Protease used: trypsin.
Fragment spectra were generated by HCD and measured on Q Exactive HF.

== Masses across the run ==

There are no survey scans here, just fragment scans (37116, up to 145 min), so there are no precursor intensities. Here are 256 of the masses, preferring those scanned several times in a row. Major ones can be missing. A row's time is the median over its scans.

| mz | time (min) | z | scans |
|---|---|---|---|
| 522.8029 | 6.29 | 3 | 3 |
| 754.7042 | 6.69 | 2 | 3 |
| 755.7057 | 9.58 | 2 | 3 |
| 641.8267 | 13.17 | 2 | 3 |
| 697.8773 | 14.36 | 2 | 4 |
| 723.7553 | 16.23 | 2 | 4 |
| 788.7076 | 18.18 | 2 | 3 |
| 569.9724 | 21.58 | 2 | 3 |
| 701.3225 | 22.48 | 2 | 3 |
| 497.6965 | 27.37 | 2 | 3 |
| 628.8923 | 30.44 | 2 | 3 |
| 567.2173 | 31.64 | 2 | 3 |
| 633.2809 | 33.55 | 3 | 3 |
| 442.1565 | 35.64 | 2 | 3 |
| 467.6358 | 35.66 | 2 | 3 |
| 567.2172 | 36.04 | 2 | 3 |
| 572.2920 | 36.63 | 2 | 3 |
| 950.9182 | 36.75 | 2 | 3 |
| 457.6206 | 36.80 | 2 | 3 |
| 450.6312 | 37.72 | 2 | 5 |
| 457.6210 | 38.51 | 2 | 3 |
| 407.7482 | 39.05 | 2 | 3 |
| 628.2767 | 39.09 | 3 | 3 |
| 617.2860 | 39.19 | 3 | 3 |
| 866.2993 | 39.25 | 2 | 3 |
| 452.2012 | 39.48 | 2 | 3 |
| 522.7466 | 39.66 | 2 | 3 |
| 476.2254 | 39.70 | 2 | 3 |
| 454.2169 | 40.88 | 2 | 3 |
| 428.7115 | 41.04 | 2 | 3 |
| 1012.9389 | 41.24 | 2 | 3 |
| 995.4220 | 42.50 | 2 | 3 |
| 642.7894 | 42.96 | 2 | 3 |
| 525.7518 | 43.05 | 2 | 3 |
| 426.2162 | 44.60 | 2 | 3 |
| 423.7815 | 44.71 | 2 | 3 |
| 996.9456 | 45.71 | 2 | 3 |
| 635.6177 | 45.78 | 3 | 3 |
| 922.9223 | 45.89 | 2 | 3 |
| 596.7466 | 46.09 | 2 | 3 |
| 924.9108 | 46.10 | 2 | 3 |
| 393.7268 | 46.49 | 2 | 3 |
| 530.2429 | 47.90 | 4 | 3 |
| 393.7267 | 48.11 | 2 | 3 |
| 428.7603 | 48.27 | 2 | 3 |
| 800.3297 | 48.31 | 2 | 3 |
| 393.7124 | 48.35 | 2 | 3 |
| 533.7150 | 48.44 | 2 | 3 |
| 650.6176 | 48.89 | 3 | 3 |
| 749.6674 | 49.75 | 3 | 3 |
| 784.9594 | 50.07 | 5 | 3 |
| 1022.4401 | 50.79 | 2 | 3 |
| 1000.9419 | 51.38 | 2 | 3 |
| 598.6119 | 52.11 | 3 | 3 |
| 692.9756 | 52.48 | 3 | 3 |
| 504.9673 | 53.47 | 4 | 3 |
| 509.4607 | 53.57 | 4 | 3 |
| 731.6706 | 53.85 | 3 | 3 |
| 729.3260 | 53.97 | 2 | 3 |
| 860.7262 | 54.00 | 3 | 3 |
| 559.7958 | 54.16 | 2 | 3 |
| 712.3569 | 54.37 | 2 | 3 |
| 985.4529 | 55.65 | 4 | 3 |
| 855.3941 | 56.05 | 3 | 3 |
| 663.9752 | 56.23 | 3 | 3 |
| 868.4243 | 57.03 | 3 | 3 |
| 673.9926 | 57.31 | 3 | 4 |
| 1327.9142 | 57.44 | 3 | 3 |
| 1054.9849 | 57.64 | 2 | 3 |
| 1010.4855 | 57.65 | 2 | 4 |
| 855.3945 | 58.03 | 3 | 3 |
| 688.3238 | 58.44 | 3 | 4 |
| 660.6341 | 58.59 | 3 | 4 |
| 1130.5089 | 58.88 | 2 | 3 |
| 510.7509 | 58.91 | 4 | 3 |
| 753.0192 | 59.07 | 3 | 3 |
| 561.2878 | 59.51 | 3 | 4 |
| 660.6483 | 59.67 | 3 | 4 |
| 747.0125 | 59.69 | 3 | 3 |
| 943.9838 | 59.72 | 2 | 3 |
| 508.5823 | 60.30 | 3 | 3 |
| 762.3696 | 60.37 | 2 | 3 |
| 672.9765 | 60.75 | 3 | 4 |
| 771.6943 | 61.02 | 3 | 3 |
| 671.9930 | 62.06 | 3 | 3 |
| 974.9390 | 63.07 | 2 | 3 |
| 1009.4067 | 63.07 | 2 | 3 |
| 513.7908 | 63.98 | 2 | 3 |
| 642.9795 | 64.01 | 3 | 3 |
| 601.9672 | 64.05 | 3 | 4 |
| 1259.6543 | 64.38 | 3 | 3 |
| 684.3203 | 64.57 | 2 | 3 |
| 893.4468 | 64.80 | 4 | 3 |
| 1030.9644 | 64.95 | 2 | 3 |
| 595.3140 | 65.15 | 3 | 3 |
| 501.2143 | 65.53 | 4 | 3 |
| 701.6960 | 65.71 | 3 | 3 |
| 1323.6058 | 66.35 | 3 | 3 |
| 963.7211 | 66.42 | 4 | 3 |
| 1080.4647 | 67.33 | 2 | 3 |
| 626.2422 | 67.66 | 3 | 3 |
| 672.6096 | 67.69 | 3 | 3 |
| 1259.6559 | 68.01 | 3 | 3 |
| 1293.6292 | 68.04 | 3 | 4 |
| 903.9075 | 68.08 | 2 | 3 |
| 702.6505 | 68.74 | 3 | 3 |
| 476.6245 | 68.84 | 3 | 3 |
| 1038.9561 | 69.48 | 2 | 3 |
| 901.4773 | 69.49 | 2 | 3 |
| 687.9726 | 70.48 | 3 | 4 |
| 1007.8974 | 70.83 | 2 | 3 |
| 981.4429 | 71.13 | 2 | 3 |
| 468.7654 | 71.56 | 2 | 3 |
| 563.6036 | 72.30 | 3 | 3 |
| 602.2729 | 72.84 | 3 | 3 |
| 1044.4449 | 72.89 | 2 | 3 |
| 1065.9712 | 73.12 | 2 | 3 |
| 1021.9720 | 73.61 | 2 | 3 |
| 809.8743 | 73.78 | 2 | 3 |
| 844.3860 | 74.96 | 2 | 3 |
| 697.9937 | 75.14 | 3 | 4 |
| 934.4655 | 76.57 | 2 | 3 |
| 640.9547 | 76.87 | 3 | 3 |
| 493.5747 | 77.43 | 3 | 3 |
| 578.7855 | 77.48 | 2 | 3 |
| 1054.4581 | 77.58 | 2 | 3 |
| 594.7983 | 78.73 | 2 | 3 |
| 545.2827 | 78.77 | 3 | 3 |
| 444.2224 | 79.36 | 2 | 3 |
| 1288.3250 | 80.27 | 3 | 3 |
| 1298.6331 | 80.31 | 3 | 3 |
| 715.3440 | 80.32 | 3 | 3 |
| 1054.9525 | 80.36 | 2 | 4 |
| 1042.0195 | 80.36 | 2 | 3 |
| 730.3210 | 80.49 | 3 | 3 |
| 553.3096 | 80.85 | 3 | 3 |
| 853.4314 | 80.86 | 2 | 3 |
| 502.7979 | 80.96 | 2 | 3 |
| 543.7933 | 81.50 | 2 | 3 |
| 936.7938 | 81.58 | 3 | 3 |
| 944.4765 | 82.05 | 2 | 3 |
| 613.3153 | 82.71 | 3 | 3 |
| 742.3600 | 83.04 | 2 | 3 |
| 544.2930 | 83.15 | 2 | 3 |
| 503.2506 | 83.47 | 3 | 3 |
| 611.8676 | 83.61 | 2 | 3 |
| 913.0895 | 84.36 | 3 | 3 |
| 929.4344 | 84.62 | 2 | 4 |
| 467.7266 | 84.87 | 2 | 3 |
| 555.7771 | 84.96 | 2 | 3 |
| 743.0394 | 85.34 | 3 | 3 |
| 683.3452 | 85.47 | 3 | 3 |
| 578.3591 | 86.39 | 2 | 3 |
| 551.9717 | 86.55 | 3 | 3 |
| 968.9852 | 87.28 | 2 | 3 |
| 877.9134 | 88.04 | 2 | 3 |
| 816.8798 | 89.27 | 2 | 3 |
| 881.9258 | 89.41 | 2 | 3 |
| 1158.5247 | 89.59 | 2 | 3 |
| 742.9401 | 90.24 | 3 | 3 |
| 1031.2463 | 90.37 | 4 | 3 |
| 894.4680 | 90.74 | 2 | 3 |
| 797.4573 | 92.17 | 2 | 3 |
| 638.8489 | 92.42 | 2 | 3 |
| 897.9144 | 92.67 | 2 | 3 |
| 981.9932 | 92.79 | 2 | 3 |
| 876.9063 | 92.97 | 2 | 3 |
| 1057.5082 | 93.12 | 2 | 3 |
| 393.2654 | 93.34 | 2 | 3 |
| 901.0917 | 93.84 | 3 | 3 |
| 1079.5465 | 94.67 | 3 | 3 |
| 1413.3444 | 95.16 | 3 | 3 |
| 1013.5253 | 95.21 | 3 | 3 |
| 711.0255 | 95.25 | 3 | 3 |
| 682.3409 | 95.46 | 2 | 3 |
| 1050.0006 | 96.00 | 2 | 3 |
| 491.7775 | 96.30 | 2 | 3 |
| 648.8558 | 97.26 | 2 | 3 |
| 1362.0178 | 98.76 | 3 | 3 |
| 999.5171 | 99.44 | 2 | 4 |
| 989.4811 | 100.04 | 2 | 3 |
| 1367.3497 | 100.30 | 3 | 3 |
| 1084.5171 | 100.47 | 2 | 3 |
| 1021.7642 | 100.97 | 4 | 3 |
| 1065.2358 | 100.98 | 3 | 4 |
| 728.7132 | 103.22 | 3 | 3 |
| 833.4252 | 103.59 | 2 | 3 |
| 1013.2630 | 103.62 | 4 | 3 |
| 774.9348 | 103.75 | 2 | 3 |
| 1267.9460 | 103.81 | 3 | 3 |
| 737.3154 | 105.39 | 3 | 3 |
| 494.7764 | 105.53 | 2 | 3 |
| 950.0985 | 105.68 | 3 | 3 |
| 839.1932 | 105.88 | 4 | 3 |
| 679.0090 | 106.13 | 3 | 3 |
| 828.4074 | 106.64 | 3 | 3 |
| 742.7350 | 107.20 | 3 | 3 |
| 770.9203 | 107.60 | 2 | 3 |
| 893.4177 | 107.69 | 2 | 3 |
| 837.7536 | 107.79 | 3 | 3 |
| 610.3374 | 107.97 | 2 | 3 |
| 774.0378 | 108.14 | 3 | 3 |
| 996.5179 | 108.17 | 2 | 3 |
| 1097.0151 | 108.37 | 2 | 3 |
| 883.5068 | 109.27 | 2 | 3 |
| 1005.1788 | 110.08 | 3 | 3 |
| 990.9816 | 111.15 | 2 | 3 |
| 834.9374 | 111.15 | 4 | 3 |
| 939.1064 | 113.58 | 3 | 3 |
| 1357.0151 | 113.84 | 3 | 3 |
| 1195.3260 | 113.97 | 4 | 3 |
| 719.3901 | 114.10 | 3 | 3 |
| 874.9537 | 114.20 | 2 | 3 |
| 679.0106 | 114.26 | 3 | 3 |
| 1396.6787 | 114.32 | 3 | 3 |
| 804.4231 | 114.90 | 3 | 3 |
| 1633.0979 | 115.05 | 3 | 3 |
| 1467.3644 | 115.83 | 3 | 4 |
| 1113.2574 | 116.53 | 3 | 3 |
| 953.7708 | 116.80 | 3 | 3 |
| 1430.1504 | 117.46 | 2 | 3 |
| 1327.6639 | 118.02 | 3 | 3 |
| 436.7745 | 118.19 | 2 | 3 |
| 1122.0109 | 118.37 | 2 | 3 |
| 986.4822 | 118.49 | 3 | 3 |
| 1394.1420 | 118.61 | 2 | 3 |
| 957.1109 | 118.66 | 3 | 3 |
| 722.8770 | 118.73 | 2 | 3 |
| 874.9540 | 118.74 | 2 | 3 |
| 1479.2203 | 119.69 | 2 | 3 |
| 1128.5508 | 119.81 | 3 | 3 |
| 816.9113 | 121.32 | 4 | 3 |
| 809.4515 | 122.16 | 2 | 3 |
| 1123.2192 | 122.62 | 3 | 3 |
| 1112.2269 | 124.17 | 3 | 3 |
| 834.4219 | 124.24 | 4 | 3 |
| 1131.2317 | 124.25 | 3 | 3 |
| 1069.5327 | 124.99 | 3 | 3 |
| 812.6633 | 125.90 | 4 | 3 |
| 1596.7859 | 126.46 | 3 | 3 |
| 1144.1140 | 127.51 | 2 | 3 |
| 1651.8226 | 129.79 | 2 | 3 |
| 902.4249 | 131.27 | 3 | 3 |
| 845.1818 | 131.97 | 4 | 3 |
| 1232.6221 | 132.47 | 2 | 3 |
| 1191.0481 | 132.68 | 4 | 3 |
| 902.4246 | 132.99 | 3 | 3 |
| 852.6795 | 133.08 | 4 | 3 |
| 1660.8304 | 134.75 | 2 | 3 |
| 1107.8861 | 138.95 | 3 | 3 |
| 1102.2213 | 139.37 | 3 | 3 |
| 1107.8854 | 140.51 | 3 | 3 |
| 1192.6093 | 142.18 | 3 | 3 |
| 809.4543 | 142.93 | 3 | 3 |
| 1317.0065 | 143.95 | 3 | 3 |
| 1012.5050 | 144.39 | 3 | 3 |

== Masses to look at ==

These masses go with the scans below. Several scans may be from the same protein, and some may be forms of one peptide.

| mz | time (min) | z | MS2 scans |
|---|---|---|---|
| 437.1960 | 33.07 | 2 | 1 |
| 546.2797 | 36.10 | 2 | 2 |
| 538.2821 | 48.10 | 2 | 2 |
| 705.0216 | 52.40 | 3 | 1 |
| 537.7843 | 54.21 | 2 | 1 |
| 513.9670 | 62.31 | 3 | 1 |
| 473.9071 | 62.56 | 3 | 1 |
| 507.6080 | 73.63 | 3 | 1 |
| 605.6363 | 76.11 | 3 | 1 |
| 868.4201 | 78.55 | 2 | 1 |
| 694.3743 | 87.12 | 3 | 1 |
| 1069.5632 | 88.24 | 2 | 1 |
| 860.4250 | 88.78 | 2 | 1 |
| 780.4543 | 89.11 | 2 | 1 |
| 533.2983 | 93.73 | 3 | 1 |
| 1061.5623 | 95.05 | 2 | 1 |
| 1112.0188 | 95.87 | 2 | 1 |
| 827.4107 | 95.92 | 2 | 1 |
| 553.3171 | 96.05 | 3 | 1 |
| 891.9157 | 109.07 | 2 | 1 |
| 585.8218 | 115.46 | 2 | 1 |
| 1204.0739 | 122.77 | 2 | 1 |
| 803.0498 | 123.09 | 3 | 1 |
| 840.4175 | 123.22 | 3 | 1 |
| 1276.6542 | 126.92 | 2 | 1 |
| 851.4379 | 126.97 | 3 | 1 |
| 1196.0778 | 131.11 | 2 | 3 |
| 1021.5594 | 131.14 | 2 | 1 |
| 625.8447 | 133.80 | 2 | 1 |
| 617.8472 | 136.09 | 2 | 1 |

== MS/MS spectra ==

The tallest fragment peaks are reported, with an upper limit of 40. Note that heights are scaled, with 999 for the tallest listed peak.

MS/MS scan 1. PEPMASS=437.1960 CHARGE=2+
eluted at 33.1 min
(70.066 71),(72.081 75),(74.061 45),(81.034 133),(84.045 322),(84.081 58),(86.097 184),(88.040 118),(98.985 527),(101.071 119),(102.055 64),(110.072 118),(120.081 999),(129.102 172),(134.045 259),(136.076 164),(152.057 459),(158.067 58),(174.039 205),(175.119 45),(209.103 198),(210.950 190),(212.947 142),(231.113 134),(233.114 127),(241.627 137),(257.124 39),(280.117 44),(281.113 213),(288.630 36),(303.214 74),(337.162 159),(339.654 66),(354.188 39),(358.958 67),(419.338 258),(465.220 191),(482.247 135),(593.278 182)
Proposed peptide: AHQQQFD - 95%
Peak identities: imm F (120.08); imm Q-NH3 (84.05); y1 (134.05); y2 (281.11); b2 (209.10); b4 (465.22); b5 (593.28); b3 (337.16); b4++ (233.11); imm Q (101.07); imm H (110.07); imm D (88.04); b5-NH3++ (288.63)

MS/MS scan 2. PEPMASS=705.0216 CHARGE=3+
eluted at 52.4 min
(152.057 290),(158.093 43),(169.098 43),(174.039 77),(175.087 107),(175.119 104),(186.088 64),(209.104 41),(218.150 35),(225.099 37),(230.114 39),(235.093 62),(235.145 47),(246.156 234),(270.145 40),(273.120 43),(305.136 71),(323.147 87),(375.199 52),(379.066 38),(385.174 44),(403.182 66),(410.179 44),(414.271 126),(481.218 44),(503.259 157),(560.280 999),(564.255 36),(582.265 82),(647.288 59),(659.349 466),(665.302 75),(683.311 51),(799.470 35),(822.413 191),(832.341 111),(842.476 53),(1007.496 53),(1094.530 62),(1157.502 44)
Proposed peptide: YQQHGM[Oxidation]APLTQEQK[Carbamyl]PVAK - 35% or none of these - 65%
Peak identities: y4 (414.27); b7 (832.34); y7 (842.48); y2 (218.15)

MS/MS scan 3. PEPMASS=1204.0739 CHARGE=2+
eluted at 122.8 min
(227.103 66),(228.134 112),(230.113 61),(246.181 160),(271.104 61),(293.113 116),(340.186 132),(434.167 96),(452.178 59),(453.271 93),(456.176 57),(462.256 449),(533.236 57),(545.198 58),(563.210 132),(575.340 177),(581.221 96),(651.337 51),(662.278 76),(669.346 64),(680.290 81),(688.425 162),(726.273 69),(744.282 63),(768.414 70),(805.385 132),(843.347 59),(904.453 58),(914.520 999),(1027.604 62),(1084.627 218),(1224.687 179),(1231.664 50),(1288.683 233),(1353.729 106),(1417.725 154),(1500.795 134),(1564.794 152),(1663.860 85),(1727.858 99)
Proposed peptide: unidentified

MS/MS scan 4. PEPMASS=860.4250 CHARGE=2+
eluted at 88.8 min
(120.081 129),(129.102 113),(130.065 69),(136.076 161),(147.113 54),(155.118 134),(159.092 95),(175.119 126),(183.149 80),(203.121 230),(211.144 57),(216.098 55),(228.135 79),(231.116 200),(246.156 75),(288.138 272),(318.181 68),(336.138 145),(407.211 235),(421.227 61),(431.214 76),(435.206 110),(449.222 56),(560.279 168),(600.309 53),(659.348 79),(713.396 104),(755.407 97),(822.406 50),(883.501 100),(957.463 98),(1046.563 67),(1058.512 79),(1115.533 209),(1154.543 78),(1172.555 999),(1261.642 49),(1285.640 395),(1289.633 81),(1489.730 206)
Proposed peptide: VMGFIGGTSDRPAPISD - 99%
Peak identities: y12 (1172.56); y13 (1285.64); b3 (288.14); a4 (407.21); a2 (203.12); y11 (1115.53); y15 (1489.73); b2 (231.12); internal-MGF (336.14); imm F (120.08); b4 (435.21); y9 (957.46); y7 (755.41); b13 (1289.63); internal-PI-CO (183.15); internal-IGG (228.14); y10 (1058.51); y12-H2O (1154.54); y4 (431.21); internal-GFI (318.18); internal-PI (211.14); internal-MGFI (449.22); internal-GGT (216.10); a13 (1261.64)

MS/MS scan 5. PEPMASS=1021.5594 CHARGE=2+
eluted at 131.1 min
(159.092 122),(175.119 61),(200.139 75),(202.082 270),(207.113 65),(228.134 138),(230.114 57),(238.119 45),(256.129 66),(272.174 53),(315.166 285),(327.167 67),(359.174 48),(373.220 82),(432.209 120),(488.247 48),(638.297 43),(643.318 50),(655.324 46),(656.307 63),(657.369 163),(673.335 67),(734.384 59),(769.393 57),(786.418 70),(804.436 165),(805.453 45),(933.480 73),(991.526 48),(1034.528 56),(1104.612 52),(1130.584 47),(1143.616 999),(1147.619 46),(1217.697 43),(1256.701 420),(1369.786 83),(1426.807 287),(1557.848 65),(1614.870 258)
Proposed peptide: SNLIGMGILPLEFPQGVTR - 99%
Peak identities: y10 (1143.62); y11 (1256.70); y13 (1426.81); b3 (315.17); b2 (202.08); y15 (1614.87); y7 (804.44); y6 (657.37); internal-NL (228.13); y12 (1369.79); internal-NL-CO (200.14); y8 (933.48); b8 (786.42); b7 (673.34); y14 (1557.85); b7-NH3 (656.31); y1 (175.12); b8-NH3 (769.39); internal-IGMG (359.17); b7-H2O (655.32)

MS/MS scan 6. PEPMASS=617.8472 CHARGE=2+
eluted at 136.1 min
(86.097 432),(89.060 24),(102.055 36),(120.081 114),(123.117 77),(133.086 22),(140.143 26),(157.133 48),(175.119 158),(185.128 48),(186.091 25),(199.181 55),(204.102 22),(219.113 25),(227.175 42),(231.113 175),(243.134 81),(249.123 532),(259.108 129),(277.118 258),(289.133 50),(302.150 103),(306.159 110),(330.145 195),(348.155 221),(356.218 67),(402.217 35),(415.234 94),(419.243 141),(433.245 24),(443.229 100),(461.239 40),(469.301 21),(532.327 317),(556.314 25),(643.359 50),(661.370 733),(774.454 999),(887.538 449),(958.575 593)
Proposed peptide: EFALLELLMR - 99%
Peak identities: y6 (774.45); y5 (661.37); y8 (958.58); a2 (249.12); y7 (887.54); imm L/I (86.10); y4 (532.33); b2 (277.12); b3 (348.16); b3-H2O (330.15); y1 (175.12); y3 (419.24); b2-H2O (259.11); imm F (120.08); y2 (306.16); b4-H2O (443.23); internal-LE (243.13); internal-LLE (356.22); internal-LL-CO (199.18); y2-NH3 (289.13); y5-H2O (643.36); internal-AL (185.13); internal-AL-CO (157.13); internal-LL (227.18); b4 (461.24); a1 (102.06); y3-NH3 (402.22); b5-H2O (556.31); internal-FA (219.11); a4 (433.25); internal-LLEL (469.30)

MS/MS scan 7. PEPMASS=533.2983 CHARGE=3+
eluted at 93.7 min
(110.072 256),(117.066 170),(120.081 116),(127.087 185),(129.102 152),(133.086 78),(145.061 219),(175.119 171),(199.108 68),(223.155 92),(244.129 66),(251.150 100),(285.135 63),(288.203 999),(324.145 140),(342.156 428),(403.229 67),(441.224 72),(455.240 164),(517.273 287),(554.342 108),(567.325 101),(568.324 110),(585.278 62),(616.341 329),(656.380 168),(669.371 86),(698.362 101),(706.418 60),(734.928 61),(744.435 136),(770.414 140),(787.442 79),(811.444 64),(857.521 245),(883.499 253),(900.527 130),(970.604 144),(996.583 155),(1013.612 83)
Proposed peptide: SGVGFHILK[Carbamyl]VNDLR - 90%
Peak identities: y2 (288.20); internal-GFH (342.16); y5 (616.34); y4 (517.27); imm H (110.07); y7-NH3 (883.50); b2 (145.06); y1 (175.12); a2 (117.07); internal-GFHI (455.24); y8-NH3 (996.58); y6-NH3 (770.41); y7 (900.53); imm F (120.08); y9-NH3++ (567.33); b7 (698.36); internal-HI (251.15); internal-HI-CO (223.16); y11-NH3++ (669.37); y8 (1013.61); y6 (787.44); internal-VGFH (441.22); y3 (403.23); b3 (244.13); b8 (811.44); internal-FH (285.14); b6 (585.28)

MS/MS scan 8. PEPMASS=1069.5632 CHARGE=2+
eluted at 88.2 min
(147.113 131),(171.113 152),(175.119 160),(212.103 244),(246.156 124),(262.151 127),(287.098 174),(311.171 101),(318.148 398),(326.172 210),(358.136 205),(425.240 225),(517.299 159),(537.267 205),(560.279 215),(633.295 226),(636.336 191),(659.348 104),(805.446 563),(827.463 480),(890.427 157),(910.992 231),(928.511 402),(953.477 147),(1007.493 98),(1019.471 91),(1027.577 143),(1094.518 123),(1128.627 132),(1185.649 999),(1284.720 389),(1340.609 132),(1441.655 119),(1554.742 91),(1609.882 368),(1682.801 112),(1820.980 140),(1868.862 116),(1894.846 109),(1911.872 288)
Proposed peptide: GLM[Oxidation]PNPK[Succinyl]VGTVTPNVAEAVK - 90%
Peak identities: y12 (1185.65); y15++ (805.45); y8 (827.46); y9 (928.51); b3 (318.15); y13 (1284.72); y15 (1609.88); internal-PN (212.10); y17++ (910.99); internal-PK[Succinyl]V (425.24); internal-PK[Succinyl] (326.17); internal-PNPK[Succinyl] (537.27); internal-PNPK[Succinyl]V (636.34); y5 (517.30); b2 (171.11); b8 (953.48); y10 (1027.58); y17 (1820.98); y11 (1128.63); y1 (147.11); b10-NH3 (1094.52); internal-PNV (311.17)

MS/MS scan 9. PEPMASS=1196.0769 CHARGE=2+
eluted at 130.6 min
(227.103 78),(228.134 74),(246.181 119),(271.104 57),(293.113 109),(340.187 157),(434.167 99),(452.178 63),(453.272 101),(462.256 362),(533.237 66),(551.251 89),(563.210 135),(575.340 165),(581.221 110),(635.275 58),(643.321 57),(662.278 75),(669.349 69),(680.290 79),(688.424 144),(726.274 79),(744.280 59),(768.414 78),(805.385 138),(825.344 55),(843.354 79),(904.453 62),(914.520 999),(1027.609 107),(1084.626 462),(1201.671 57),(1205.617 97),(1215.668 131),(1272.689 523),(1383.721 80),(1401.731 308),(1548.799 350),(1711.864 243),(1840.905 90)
Proposed peptide: unassigned

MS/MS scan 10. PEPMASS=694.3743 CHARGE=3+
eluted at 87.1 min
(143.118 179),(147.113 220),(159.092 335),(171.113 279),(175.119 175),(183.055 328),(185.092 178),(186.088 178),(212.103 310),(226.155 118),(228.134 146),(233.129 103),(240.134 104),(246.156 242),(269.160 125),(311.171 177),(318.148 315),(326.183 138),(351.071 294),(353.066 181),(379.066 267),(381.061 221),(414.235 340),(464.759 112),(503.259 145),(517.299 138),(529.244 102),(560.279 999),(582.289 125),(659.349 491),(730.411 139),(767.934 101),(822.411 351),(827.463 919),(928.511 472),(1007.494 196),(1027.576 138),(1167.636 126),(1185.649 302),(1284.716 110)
Compared with scan 8, the neutral mass is about 57.01 Da lighter. Recurring here: that scan's b3, y1, y5, y8, y9, y10, y12 and y13.
Proposed peptide: GLM[Oxidation]PNPK[Carbamyl]VGTVTPNVAEAVK - 90%
Peak identities: y8 (827.46); y9 (928.51); y8++ (414.24); b3 (318.15); internal-PN (212.10); y12 (1185.65); b2 (171.11); y1 (147.11); a2 (143.12); internal-PNV (311.17); y7 (730.41); y5 (517.30); y10 (1027.58); y12-H2O (1167.64); internal-PK[Carbamyl] (269.16); internal-PNVAEA (582.29); y9++ (464.76); y13 (1284.72); b5 (529.24); y15-H2O++ (767.93)

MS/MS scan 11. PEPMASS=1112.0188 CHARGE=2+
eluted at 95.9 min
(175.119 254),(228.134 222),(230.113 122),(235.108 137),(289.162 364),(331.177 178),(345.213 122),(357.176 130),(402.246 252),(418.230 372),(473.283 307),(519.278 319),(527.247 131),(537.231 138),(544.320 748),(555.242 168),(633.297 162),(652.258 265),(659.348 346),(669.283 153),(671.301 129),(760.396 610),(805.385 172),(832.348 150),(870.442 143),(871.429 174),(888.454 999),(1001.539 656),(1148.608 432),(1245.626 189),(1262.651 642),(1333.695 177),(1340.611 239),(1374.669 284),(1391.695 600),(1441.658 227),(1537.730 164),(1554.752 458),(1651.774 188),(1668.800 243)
Proposed peptide: SGLN[Ammonia-loss]AENYENFIQTDAAINR - 65% or none of these - 35%
Peak identities: y8 (888.45); y5 (544.32); y9 (1001.54); y11 (1262.65); y7 (760.40); y12 (1391.70); y13 (1554.75); y10 (1148.61); y2 (289.16); y6 (659.35); y4 (473.28); y12-NH3 (1374.67); b7-NH3 (652.26); y1 (175.12); y3 (402.25); y14 (1668.80); internal-IN (228.13); y11-NH3 (1245.63); y14-NH3 (1651.77); y8-NH3 (871.43); b6 (555.24); y13-NH3 (1537.73); b7 (669.28); b8 (832.35); y8-H2O (870.44); b6-H2O (537.23); a6 (527.25); internal-QT (230.11)

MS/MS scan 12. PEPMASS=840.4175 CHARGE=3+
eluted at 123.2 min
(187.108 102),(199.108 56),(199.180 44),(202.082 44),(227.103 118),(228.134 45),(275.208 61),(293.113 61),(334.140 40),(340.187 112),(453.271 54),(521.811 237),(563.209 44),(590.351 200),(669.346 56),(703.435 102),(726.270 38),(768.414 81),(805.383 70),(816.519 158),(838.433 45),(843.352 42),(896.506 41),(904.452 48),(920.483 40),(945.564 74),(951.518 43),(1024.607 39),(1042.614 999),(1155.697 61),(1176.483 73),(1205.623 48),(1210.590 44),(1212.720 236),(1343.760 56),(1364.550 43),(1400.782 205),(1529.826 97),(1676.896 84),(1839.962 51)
Proposed peptide: unknown

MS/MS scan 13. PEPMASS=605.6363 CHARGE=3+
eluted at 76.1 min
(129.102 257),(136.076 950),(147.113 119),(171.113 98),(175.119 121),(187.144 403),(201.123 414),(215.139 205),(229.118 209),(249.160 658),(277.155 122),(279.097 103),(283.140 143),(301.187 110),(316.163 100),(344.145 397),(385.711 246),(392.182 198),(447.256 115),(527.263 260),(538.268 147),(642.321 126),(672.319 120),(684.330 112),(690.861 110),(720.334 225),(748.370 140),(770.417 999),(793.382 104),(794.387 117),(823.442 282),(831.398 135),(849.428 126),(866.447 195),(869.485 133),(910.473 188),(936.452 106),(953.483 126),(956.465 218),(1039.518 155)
Proposed peptide: LYDLDIESPGHEQK[Carbamyl]K - 30% or none of these - 70%
Peak identities: imm Y (136.08); a2 (249.16); internal-DLD (344.15); y1-H2O (129.10); b3 (392.18); y7 (866.45); y8 (953.48); y7-NH3 (849.43); b2 (277.16); y1 (147.11); y2-NH3 (301.19); y8-NH3 (936.45)

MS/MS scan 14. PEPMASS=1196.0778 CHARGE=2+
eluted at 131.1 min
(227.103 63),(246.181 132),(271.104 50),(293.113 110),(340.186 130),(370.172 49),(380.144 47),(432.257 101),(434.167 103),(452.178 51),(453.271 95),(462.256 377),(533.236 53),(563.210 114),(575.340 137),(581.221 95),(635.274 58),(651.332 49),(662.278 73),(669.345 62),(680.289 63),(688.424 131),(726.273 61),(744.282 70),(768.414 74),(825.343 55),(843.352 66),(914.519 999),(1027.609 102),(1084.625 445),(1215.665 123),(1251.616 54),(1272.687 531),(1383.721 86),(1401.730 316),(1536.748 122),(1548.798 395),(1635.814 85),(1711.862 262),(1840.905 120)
Proposed peptide: unknown

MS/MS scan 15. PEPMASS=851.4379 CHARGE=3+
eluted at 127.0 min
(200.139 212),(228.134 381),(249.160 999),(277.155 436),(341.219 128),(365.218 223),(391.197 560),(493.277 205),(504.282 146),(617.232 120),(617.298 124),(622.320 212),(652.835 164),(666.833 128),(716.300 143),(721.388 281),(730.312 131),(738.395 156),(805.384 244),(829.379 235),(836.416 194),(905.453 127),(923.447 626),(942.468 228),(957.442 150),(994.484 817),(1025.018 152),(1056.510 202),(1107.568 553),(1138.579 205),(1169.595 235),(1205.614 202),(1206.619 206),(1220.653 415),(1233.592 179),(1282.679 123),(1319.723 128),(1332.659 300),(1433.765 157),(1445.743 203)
Proposed peptide: YLNLLDYSHNVLLASDVEQFAK - 99%
Peak identities: a2 (249.16); y9 (994.48); y8 (923.45); b3 (391.20); y10 (1107.57); b2 (277.16); y11 (1220.65); internal-LN (228.13); b11 (1332.66); y6 (721.39); y3 (365.22); y2-H2O (200.14); y5 (622.32); y4 (493.28); y20++ (1138.58); b12 (1445.74); y7 (836.42); b10 (1233.59); y13 (1433.77); y18++ (1025.02); b4 (504.28); internal-LNL (341.22); y12 (1319.72); b11++ (666.83); b10++ (617.30)

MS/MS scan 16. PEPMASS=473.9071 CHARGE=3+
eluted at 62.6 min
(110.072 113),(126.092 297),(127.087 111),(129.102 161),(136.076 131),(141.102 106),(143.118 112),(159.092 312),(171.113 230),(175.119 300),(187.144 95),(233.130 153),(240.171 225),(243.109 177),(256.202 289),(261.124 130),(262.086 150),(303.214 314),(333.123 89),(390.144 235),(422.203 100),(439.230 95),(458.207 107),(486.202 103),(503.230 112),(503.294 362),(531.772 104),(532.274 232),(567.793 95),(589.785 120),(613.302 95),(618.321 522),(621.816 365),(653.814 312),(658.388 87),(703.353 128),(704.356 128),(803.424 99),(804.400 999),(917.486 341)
Proposed peptide: IGANM[Oxidation]IWDAEKR - 99%
Peak identities: y6 (804.40); y5 (618.32); y11-CH4SO++ (621.82); y4 (503.29); y7 (917.49); y2 (303.21); imm W (159.09); y11++ (653.81); y1 (175.12); internal-GANM[Oxidation] (390.14); b2 (171.11); internal-GAN (243.11); internal-NM[Oxidation] (262.09); y9++ (589.79); a2 (143.12); b5 (503.23); b5-NH3 (486.20); b5-CH4SO (439.23); internal-ANM[Oxidation] (333.12)

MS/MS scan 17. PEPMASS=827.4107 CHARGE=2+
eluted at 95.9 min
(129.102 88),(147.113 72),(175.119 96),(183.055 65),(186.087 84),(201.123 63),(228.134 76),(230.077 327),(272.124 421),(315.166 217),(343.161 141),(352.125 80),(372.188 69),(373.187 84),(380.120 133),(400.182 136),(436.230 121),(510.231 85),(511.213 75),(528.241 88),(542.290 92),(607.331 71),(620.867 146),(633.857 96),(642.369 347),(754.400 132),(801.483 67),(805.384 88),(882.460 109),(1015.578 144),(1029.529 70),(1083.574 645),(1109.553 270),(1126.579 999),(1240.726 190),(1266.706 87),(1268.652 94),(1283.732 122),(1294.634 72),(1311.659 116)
Proposed peptide: GGDLGQPFQFK[Carbamyl]NFR - 90%
Peak identities: y8 (1126.58); b3 (230.08); y8-NH3 (1109.55); a4 (315.17); b4 (343.16); b5 (400.18); y5 (754.40); y3 (436.23); y10 (1311.66); y6 (882.46); y1 (175.12); b6 (528.24); b6-H2O (510.23); internal-GQ (186.09); internal-QPF (373.19); b6-NH3 (511.21); y10-NH3 (1294.63); y4 (607.33); y7 (1029.53); a5 (372.19)

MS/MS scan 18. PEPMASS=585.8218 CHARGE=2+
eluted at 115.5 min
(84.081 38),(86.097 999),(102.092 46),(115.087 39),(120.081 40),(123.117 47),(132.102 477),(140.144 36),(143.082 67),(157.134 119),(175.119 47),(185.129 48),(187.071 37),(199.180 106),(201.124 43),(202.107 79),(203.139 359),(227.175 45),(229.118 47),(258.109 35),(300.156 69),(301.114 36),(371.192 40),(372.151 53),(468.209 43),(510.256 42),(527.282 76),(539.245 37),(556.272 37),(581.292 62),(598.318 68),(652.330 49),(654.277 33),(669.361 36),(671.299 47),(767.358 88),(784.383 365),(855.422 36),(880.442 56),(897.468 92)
Proposed peptide: LLDNAAADLAAI - 99%
Peak identities: imm L/I (86.10); y1 (132.10); b8 (784.38); y2 (203.14); a2 (199.18); b9 (897.47); b8-NH3 (767.36); b5 (527.28); internal-ADL (300.16); b6 (598.32); internal-AA (143.08); b6-NH3 (581.29); b9-NH3 (880.44); internal-DNAA (372.15); b7-NH3 (652.33); y2-H2O (185.13); internal-LD (229.12); b2 (227.18); internal-LD-CO (201.12); b5-NH3 (510.26); internal-AADL (371.19); internal-AA-CO (115.09); internal-AD (187.07); b7 (669.36); internal-DNA (301.11); internal-AAD (258.11)

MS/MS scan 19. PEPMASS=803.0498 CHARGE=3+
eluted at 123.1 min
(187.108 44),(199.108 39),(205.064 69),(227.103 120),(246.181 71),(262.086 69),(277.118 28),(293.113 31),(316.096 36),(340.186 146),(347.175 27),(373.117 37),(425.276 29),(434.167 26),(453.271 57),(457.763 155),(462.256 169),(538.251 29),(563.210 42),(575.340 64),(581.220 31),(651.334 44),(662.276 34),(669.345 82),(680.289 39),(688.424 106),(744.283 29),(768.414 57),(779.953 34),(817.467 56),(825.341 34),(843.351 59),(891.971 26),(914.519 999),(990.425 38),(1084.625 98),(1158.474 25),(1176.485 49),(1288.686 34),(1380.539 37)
Proposed peptide: no peptide assigned

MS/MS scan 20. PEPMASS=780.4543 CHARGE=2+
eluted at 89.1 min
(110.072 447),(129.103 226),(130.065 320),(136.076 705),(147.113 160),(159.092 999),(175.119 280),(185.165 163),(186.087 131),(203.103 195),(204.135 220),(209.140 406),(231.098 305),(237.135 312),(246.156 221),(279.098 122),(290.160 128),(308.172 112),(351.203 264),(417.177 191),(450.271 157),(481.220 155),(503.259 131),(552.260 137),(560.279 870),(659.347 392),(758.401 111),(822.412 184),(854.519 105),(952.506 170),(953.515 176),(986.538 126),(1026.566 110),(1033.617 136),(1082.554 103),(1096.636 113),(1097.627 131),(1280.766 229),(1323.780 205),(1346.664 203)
Proposed peptide: HVAILGDLQGPK[Carbamyl]IR - 40% or none of these - 60%
Peak identities: imm H (110.07); a2 (209.14); b2 (237.14); y1 (175.12); y12 (1323.78); b3-H2O (290.16); b10-H2O (986.54); b3 (308.17); y9 (1026.57); y7 (854.52)

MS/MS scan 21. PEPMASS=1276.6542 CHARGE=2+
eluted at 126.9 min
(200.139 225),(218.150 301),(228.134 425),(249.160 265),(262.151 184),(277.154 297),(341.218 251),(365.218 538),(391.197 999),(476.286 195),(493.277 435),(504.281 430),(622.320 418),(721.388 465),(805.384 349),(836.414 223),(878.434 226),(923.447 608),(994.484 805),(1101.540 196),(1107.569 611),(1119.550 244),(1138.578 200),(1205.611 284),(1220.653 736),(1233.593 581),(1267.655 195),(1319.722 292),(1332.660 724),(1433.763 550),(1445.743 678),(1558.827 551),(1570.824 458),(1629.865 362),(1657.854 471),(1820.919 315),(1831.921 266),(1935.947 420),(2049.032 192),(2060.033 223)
The same neutral mass as scan 15, in a different charge state and at about the same time. The peaks in common include scan 15's y7, y8, y9, y10, y11, y12, y13 and y20++.
Proposed peptide: YLNLLDYSHNVLLASDVEQFAK - 99%
Peak identities: b3 (391.20); y9 (994.48); y11 (1220.65); b11 (1332.66); b12 (1445.74); y10 (1107.57); y8 (923.45); b10 (1233.59); b13 (1558.83); y13 (1433.76); y3 (365.22); y15 (1657.85); y6 (721.39); y14 (1570.82); y4 (493.28); b4 (504.28); internal-LN (228.13); y17 (1935.95); y5 (622.32); b14 (1629.87); y16 (1820.92); y2 (218.15); b2 (277.15); y12 (1319.72); b16 (1831.92); a2 (249.16); internal-LNL (341.22); b9 (1119.55); b7-NH3 (878.43); y2-H2O (200.14); b18 (2060.03); y7 (836.41); y20++ (1138.58); b9-H2O (1101.54); parent-H2O++ (1267.66); a4 (476.29); y18 (2049.03)

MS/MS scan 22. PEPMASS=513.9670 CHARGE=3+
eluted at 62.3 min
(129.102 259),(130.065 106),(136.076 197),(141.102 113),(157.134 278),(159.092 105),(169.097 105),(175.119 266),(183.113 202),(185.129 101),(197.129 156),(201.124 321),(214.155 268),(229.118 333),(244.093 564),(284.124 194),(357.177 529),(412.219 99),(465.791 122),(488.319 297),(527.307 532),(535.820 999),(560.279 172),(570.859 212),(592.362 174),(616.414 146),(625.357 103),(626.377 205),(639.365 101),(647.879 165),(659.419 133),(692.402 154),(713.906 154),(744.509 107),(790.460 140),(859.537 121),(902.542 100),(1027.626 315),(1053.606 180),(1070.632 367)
Proposed peptide: unknown

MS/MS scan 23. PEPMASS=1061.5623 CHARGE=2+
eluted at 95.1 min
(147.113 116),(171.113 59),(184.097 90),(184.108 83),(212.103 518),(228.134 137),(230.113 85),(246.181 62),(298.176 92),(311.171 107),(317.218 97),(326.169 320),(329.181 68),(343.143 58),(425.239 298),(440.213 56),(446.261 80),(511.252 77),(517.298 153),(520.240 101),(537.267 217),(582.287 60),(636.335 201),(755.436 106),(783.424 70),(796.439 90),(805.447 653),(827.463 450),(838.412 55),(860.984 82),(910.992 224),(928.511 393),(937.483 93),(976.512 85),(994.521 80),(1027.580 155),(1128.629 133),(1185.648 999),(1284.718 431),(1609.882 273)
Compared with scan 8, this peptide measures about 16.00 Da lighter. The peaks in common include scan 8's y9, y10, y11, y12, y13, y15, y15++ and y17++. Moved by the same mass: that scan's b8 to 937.48.
Proposed peptide: GLMPNPK[Succinyl]VGTVTPNVAEAVK - 90%
Peak identities: y12 (1185.65); y15++ (805.45); internal-PN (212.10); y8 (827.46); y13 (1284.72); y9 (928.51); internal-PK[Succinyl] (326.17); internal-PK[Succinyl]V (425.24); y15 (1609.88); y17++ (910.99); internal-PNPK[Succinyl] (537.27); internal-PNPK[Succinyl]V (636.34); y10 (1027.58); y5 (517.30); y11 (1128.63); y1 (147.11); internal-PNV (311.17); y3 (317.22); b8 (937.48); internal-VTP (298.18); y15-H2O++ (796.44); y18++ (976.51); internal-PN-CO (184.11); y4 (446.26); internal-PNVAE (511.25); y2 (246.18); internal-PNVAEA (582.29); b2 (171.11); internal-MPN (343.14); internal-NPK[Succinyl] (440.21); b7 (838.41)

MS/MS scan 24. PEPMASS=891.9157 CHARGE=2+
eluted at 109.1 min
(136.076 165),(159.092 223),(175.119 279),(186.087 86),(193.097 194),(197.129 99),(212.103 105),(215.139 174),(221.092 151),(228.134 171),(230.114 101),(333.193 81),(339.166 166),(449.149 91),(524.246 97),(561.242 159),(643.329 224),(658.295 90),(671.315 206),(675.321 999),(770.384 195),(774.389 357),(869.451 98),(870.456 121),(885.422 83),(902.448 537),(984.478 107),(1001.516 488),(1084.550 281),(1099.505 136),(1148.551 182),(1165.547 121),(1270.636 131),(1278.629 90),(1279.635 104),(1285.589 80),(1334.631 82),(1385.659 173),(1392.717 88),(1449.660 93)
Proposed peptide: GYIDWM[Oxidation]VQVPW[Dioxidation]NAR - 85% or none of these - 15%
Peak identities: y5 (675.32); y7 (902.45); y8 (1001.52); y6 (774.39); y9-CH4SO (1084.55); y1 (175.12); imm W (159.09); a2 (193.10); y9 (1148.55); y11-CH4SO (1385.66); internal-VQ (228.13); imm Y (136.08); y4-NH3 (561.24); b2 (221.09); y10-CH4SO (1270.64); internal-VP (197.13); y11 (1449.66); internal-DWM[Oxidation] (449.15); y5-NH3 (658.30); internal-NA (186.09); y7-NH3 (885.42); y10 (1334.63)

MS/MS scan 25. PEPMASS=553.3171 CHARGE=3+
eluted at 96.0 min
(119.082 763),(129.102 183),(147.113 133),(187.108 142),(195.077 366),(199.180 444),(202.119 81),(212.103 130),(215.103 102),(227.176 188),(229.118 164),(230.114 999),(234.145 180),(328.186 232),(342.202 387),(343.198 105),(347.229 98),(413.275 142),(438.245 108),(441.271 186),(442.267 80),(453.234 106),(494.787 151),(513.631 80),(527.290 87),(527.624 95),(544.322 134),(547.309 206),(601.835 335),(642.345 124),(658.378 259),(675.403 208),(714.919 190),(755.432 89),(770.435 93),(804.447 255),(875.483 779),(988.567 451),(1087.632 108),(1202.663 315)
Proposed peptide: no reliable match

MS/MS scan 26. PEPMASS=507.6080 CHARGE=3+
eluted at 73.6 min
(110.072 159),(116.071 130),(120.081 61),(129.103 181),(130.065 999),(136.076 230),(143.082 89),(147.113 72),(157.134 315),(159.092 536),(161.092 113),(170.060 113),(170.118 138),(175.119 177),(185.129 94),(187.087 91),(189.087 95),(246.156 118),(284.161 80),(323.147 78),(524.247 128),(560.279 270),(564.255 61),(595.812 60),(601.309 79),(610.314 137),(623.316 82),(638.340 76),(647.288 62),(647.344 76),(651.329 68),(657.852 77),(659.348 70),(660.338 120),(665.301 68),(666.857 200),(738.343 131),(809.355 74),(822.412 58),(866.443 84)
Proposed peptide: ALEK[Carbamyl]GIKDVSFDR - 50% or ALEKGIK[Carbamyl]DVSFDR - 20% or [Carbamyl]-ALEKGIKDVSFDR - 10% or none of these - 20%
Peak identities for the first candidate: a2 (157.13); y1 (175.12); y6 (738.34); y4 (524.25); y11-NH3++ (660.34); b2 (185.13); y7 (866.44); y5 (623.32); imm F (120.08); y10-NH3++ (595.81)

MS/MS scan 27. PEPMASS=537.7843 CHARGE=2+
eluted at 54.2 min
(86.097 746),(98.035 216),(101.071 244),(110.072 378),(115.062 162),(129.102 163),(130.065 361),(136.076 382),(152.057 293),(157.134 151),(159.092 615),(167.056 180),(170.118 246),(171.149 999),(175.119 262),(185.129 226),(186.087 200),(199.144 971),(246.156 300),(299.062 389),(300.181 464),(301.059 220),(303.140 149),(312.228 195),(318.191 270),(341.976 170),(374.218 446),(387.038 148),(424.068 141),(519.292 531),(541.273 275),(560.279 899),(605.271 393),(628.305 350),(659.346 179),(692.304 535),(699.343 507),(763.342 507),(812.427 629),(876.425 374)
Proposed peptide: VVIASPDAM[Oxidation]R - 95%
Peak identities: a2 (171.15); b2 (199.14); imm L/I (86.10); y8-CH4SO (812.43); y6 (692.30); y7-CH4SO (699.34); y7 (763.34); y5 (605.27); y8 (876.43); y6-CH4SO (628.31); y5-CH4SO (541.27); y1 (175.12); b3 (312.23); y5++ (303.14)

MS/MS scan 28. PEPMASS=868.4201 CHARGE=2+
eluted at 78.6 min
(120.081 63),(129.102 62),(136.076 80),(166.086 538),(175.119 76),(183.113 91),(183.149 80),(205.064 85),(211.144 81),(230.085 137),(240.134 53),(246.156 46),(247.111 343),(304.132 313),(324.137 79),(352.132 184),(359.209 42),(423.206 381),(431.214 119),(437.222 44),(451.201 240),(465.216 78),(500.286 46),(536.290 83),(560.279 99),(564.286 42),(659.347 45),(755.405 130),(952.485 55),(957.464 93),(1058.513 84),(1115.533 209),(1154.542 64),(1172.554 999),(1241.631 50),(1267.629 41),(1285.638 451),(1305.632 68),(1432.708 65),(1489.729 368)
Relative to scan 4, this peptide measures about 15.99 Da heavier. Recurring here: scan 4's y4, y7, y9, y10, y11, y12, y13 and y15. Shifted by that mass: that scan's b2 to 247.11, b3 to 304.13, b4 to 451.20, b13 to 1305.63.
Proposed peptide: VM[Oxidation]GFIGGTSDRPAPISD - 99%
Peak identities: y12 (1172.55); y13 (1285.64); a4 (423.21); y15 (1489.73); b2 (247.11); b3 (304.13); b4 (451.20); y11 (1115.53); internal-M[Oxidation]GF (352.13); y7 (755.41); y4 (431.21); y9 (957.46); b2-CH4SO (183.11); internal-M[Oxidation]G (205.06); y10 (1058.51); a5 (536.29); internal-PI (211.14); internal-PI-CO (183.15); internal-M[Oxidation]GFI (465.22); b13 (1305.63); y14 (1432.71); y12-H2O (1154.54); imm F (120.08); b3-CH4SO (240.13); b13-CH4SO (1241.63); b5-CH4SO (500.29); b5 (564.29); y13-H2O (1267.63)

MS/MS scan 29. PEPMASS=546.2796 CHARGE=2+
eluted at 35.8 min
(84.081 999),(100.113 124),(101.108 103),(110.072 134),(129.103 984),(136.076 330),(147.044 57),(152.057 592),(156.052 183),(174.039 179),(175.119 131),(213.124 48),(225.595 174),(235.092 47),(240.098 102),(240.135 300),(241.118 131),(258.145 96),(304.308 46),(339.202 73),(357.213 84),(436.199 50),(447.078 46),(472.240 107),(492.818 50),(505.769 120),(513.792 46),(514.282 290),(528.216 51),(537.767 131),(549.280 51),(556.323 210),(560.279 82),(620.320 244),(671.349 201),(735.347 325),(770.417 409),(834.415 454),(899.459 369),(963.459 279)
Proposed peptide: KEVDAIM[Oxidation]NR - 99%
Peak identities: imm K-NH3 (84.08); y7 (834.42); y7-CH4SO (770.42); y8-CH4SO (899.46); y6 (735.35); b2-H2O (240.14); parent-CH4SO++ (514.28); y8 (963.46); y5 (620.32); y5-CH4SO (556.32); y6-CH4SO (671.35); y1 (175.12); b2-NH3 (241.12); parent-NH3++ (537.77); b4 (472.24); a1 (101.11); b2 (258.15); b3 (357.21); b3-H2O (339.20); y4 (549.28); y3 (436.20)

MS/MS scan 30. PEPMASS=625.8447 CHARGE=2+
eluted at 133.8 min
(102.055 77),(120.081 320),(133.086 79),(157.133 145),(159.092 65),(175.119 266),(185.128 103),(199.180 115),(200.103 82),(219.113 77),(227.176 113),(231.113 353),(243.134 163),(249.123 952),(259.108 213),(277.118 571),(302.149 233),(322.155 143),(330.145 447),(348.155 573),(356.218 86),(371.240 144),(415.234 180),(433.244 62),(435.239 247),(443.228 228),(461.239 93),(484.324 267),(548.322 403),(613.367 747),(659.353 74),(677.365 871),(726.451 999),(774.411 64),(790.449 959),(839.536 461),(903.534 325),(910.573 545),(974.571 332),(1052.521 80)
Against scan 6, this peptide measures about 15.99 Da heavier. Recurring here: scan 6's b2, b3, b4 and y1. Moved by the same mass: that scan's y2 to 322.16, y3 to 435.24, y4 to 548.32, y5 to 677.37, y6 to 790.45.
Proposed peptide: EFALLELLM[Oxidation]R - 99%
Peak identities: y6-CH4SO (726.45); y6 (790.45); a2 (249.12); y5 (677.37); y5-CH4SO (613.37); b3 (348.16); b2 (277.12); y8-CH4SO (910.57); y7-CH4SO (839.54); b3-H2O (330.15); y4 (548.32); y8 (974.57); y7 (903.53); imm F (120.08); y4-CH4SO (484.32); y1 (175.12); y3 (435.24); b4-H2O (443.23); b2-H2O (259.11); internal-LE (243.13); internal-AL-CO (157.13); y3-CH4SO (371.24); y2 (322.16); internal-LL-CO (199.18); internal-LL (227.18); internal-AL (185.13); b4 (461.24); internal-LLE (356.22); internal-FA (219.11); a1 (102.06); y5-H2O (659.35); a4 (433.24)

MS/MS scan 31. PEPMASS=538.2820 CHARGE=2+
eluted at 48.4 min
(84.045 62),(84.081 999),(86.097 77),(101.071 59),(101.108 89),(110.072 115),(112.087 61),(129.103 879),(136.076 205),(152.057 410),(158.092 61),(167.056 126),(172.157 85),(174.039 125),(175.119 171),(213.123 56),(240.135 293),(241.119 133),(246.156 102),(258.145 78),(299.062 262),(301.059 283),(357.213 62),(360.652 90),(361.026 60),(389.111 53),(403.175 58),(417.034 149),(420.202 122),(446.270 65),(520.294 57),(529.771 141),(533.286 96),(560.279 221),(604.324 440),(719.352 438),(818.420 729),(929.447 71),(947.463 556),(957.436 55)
Relative to scan 29, the neutral mass is about 16.00 Da lighter. Shared peaks include that scan's b2, b3 and y1. Shifted by that mass: that scan's y3 to 420.20, y4 to 533.29, y5 to 604.32, y6 to 719.35, y7 to 818.42.
Proposed peptide: KEVDAIMNR - 99%
Peak identities: imm K-NH3 (84.08); y7 (818.42); y8 (947.46); y5 (604.32); y6 (719.35); b2-H2O (240.14); y1 (175.12); parent-NH3++ (529.77); b2-NH3 (241.12); y3 (420.20); y4 (533.29); a1 (101.11); b2 (258.15); imm L/I (86.10); y8-H2O (929.45); b3 (357.21); imm E-H2O (84.05); imm R-NH3 (112.09); y1-NH3 (158.09); y3-NH3 (403.18)

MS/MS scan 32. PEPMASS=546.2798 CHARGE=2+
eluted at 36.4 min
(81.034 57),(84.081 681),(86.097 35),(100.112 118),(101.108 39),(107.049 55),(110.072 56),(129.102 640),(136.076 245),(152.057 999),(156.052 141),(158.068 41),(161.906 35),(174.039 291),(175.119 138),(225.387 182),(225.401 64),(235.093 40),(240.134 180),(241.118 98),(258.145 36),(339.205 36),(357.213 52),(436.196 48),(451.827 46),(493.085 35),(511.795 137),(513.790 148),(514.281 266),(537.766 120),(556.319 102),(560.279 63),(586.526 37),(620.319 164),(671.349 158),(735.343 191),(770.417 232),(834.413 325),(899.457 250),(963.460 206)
Same precursor as scan 29. Shared peaks include that scan's b2, b3, y1, y3, y5, y6, y7 and y8.
Proposed peptide: KEVDAIM[Oxidation]NR - 99%
Peak identities: imm K-NH3 (84.08); y7 (834.41); parent-CH4SO++ (514.28); y8-CH4SO (899.46); y7-CH4SO (770.42); y8 (963.46); y6 (735.34); b2-H2O (240.13); y5 (620.32); y6-CH4SO (671.35); y1 (175.12); parent-NH3++ (537.77); y5-CH4SO (556.32); b2-NH3 (241.12); b3 (357.21); y3 (436.20); a1 (101.11); b2 (258.15); b3-H2O (339.21); imm L/I (86.10)

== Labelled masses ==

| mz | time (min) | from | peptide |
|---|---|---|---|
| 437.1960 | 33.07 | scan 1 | AHQQQFD |
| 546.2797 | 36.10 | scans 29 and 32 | KEVDAIM[Oxidation]NR |
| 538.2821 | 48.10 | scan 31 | KEVDAIMNR |
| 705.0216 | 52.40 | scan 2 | YQQHGM[Oxidation]APLTQEQK[Carbamyl]PVAK (only a guess) |
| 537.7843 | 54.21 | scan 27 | VVIASPDAM[Oxidation]R |
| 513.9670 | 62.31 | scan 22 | unknown |
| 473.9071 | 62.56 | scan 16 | IGANM[Oxidation]IWDAEKR |
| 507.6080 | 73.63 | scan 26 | ALEK[Carbamyl]GIKDVSFDR (site uncertain) |
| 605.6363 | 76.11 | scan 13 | LYDLDIESPGHEQK[Carbamyl]K (only a guess) |
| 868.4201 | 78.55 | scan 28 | VM[Oxidation]GFIGGTSDRPAPISD |
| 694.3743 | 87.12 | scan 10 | GLM[Oxidation]PNPK[Carbamyl]VGTVTPNVAEAVK |
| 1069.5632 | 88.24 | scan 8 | GLM[Oxidation]PNPK[Succinyl]VGTVTPNVAEAVK |
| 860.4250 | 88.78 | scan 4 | VMGFIGGTSDRPAPISD |
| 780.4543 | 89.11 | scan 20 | HVAILGDLQGPK[Carbamyl]IR (only a guess) |
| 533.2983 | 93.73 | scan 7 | SGVGFHILK[Carbamyl]VNDLR |
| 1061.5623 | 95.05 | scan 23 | GLMPNPK[Succinyl]VGTVTPNVAEAVK |
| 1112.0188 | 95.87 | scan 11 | SGLN[Ammonia-loss]AENYENFIQTDAAINR (uncertain) |
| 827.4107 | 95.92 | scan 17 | GGDLGQPFQFK[Carbamyl]NFR |
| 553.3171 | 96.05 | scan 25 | unknown |
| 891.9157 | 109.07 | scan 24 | GYIDWM[Oxidation]VQVPW[Dioxidation]NAR |
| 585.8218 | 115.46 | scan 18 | LLDNAAADLAAI |
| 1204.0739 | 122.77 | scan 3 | unknown |
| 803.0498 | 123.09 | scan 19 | unknown |
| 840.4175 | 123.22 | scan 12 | unknown |
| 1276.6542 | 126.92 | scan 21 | YLNLLDYSHNVLLASDVEQFAK |
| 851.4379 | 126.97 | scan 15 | YLNLLDYSHNVLLASDVEQFAK |
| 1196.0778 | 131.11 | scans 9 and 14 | unknown |
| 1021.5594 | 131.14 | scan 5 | SNLIGMGILPLEFPQGVTR |
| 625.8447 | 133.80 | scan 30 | EFALLELLM[Oxidation]R |
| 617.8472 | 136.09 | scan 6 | EFALLELLMR |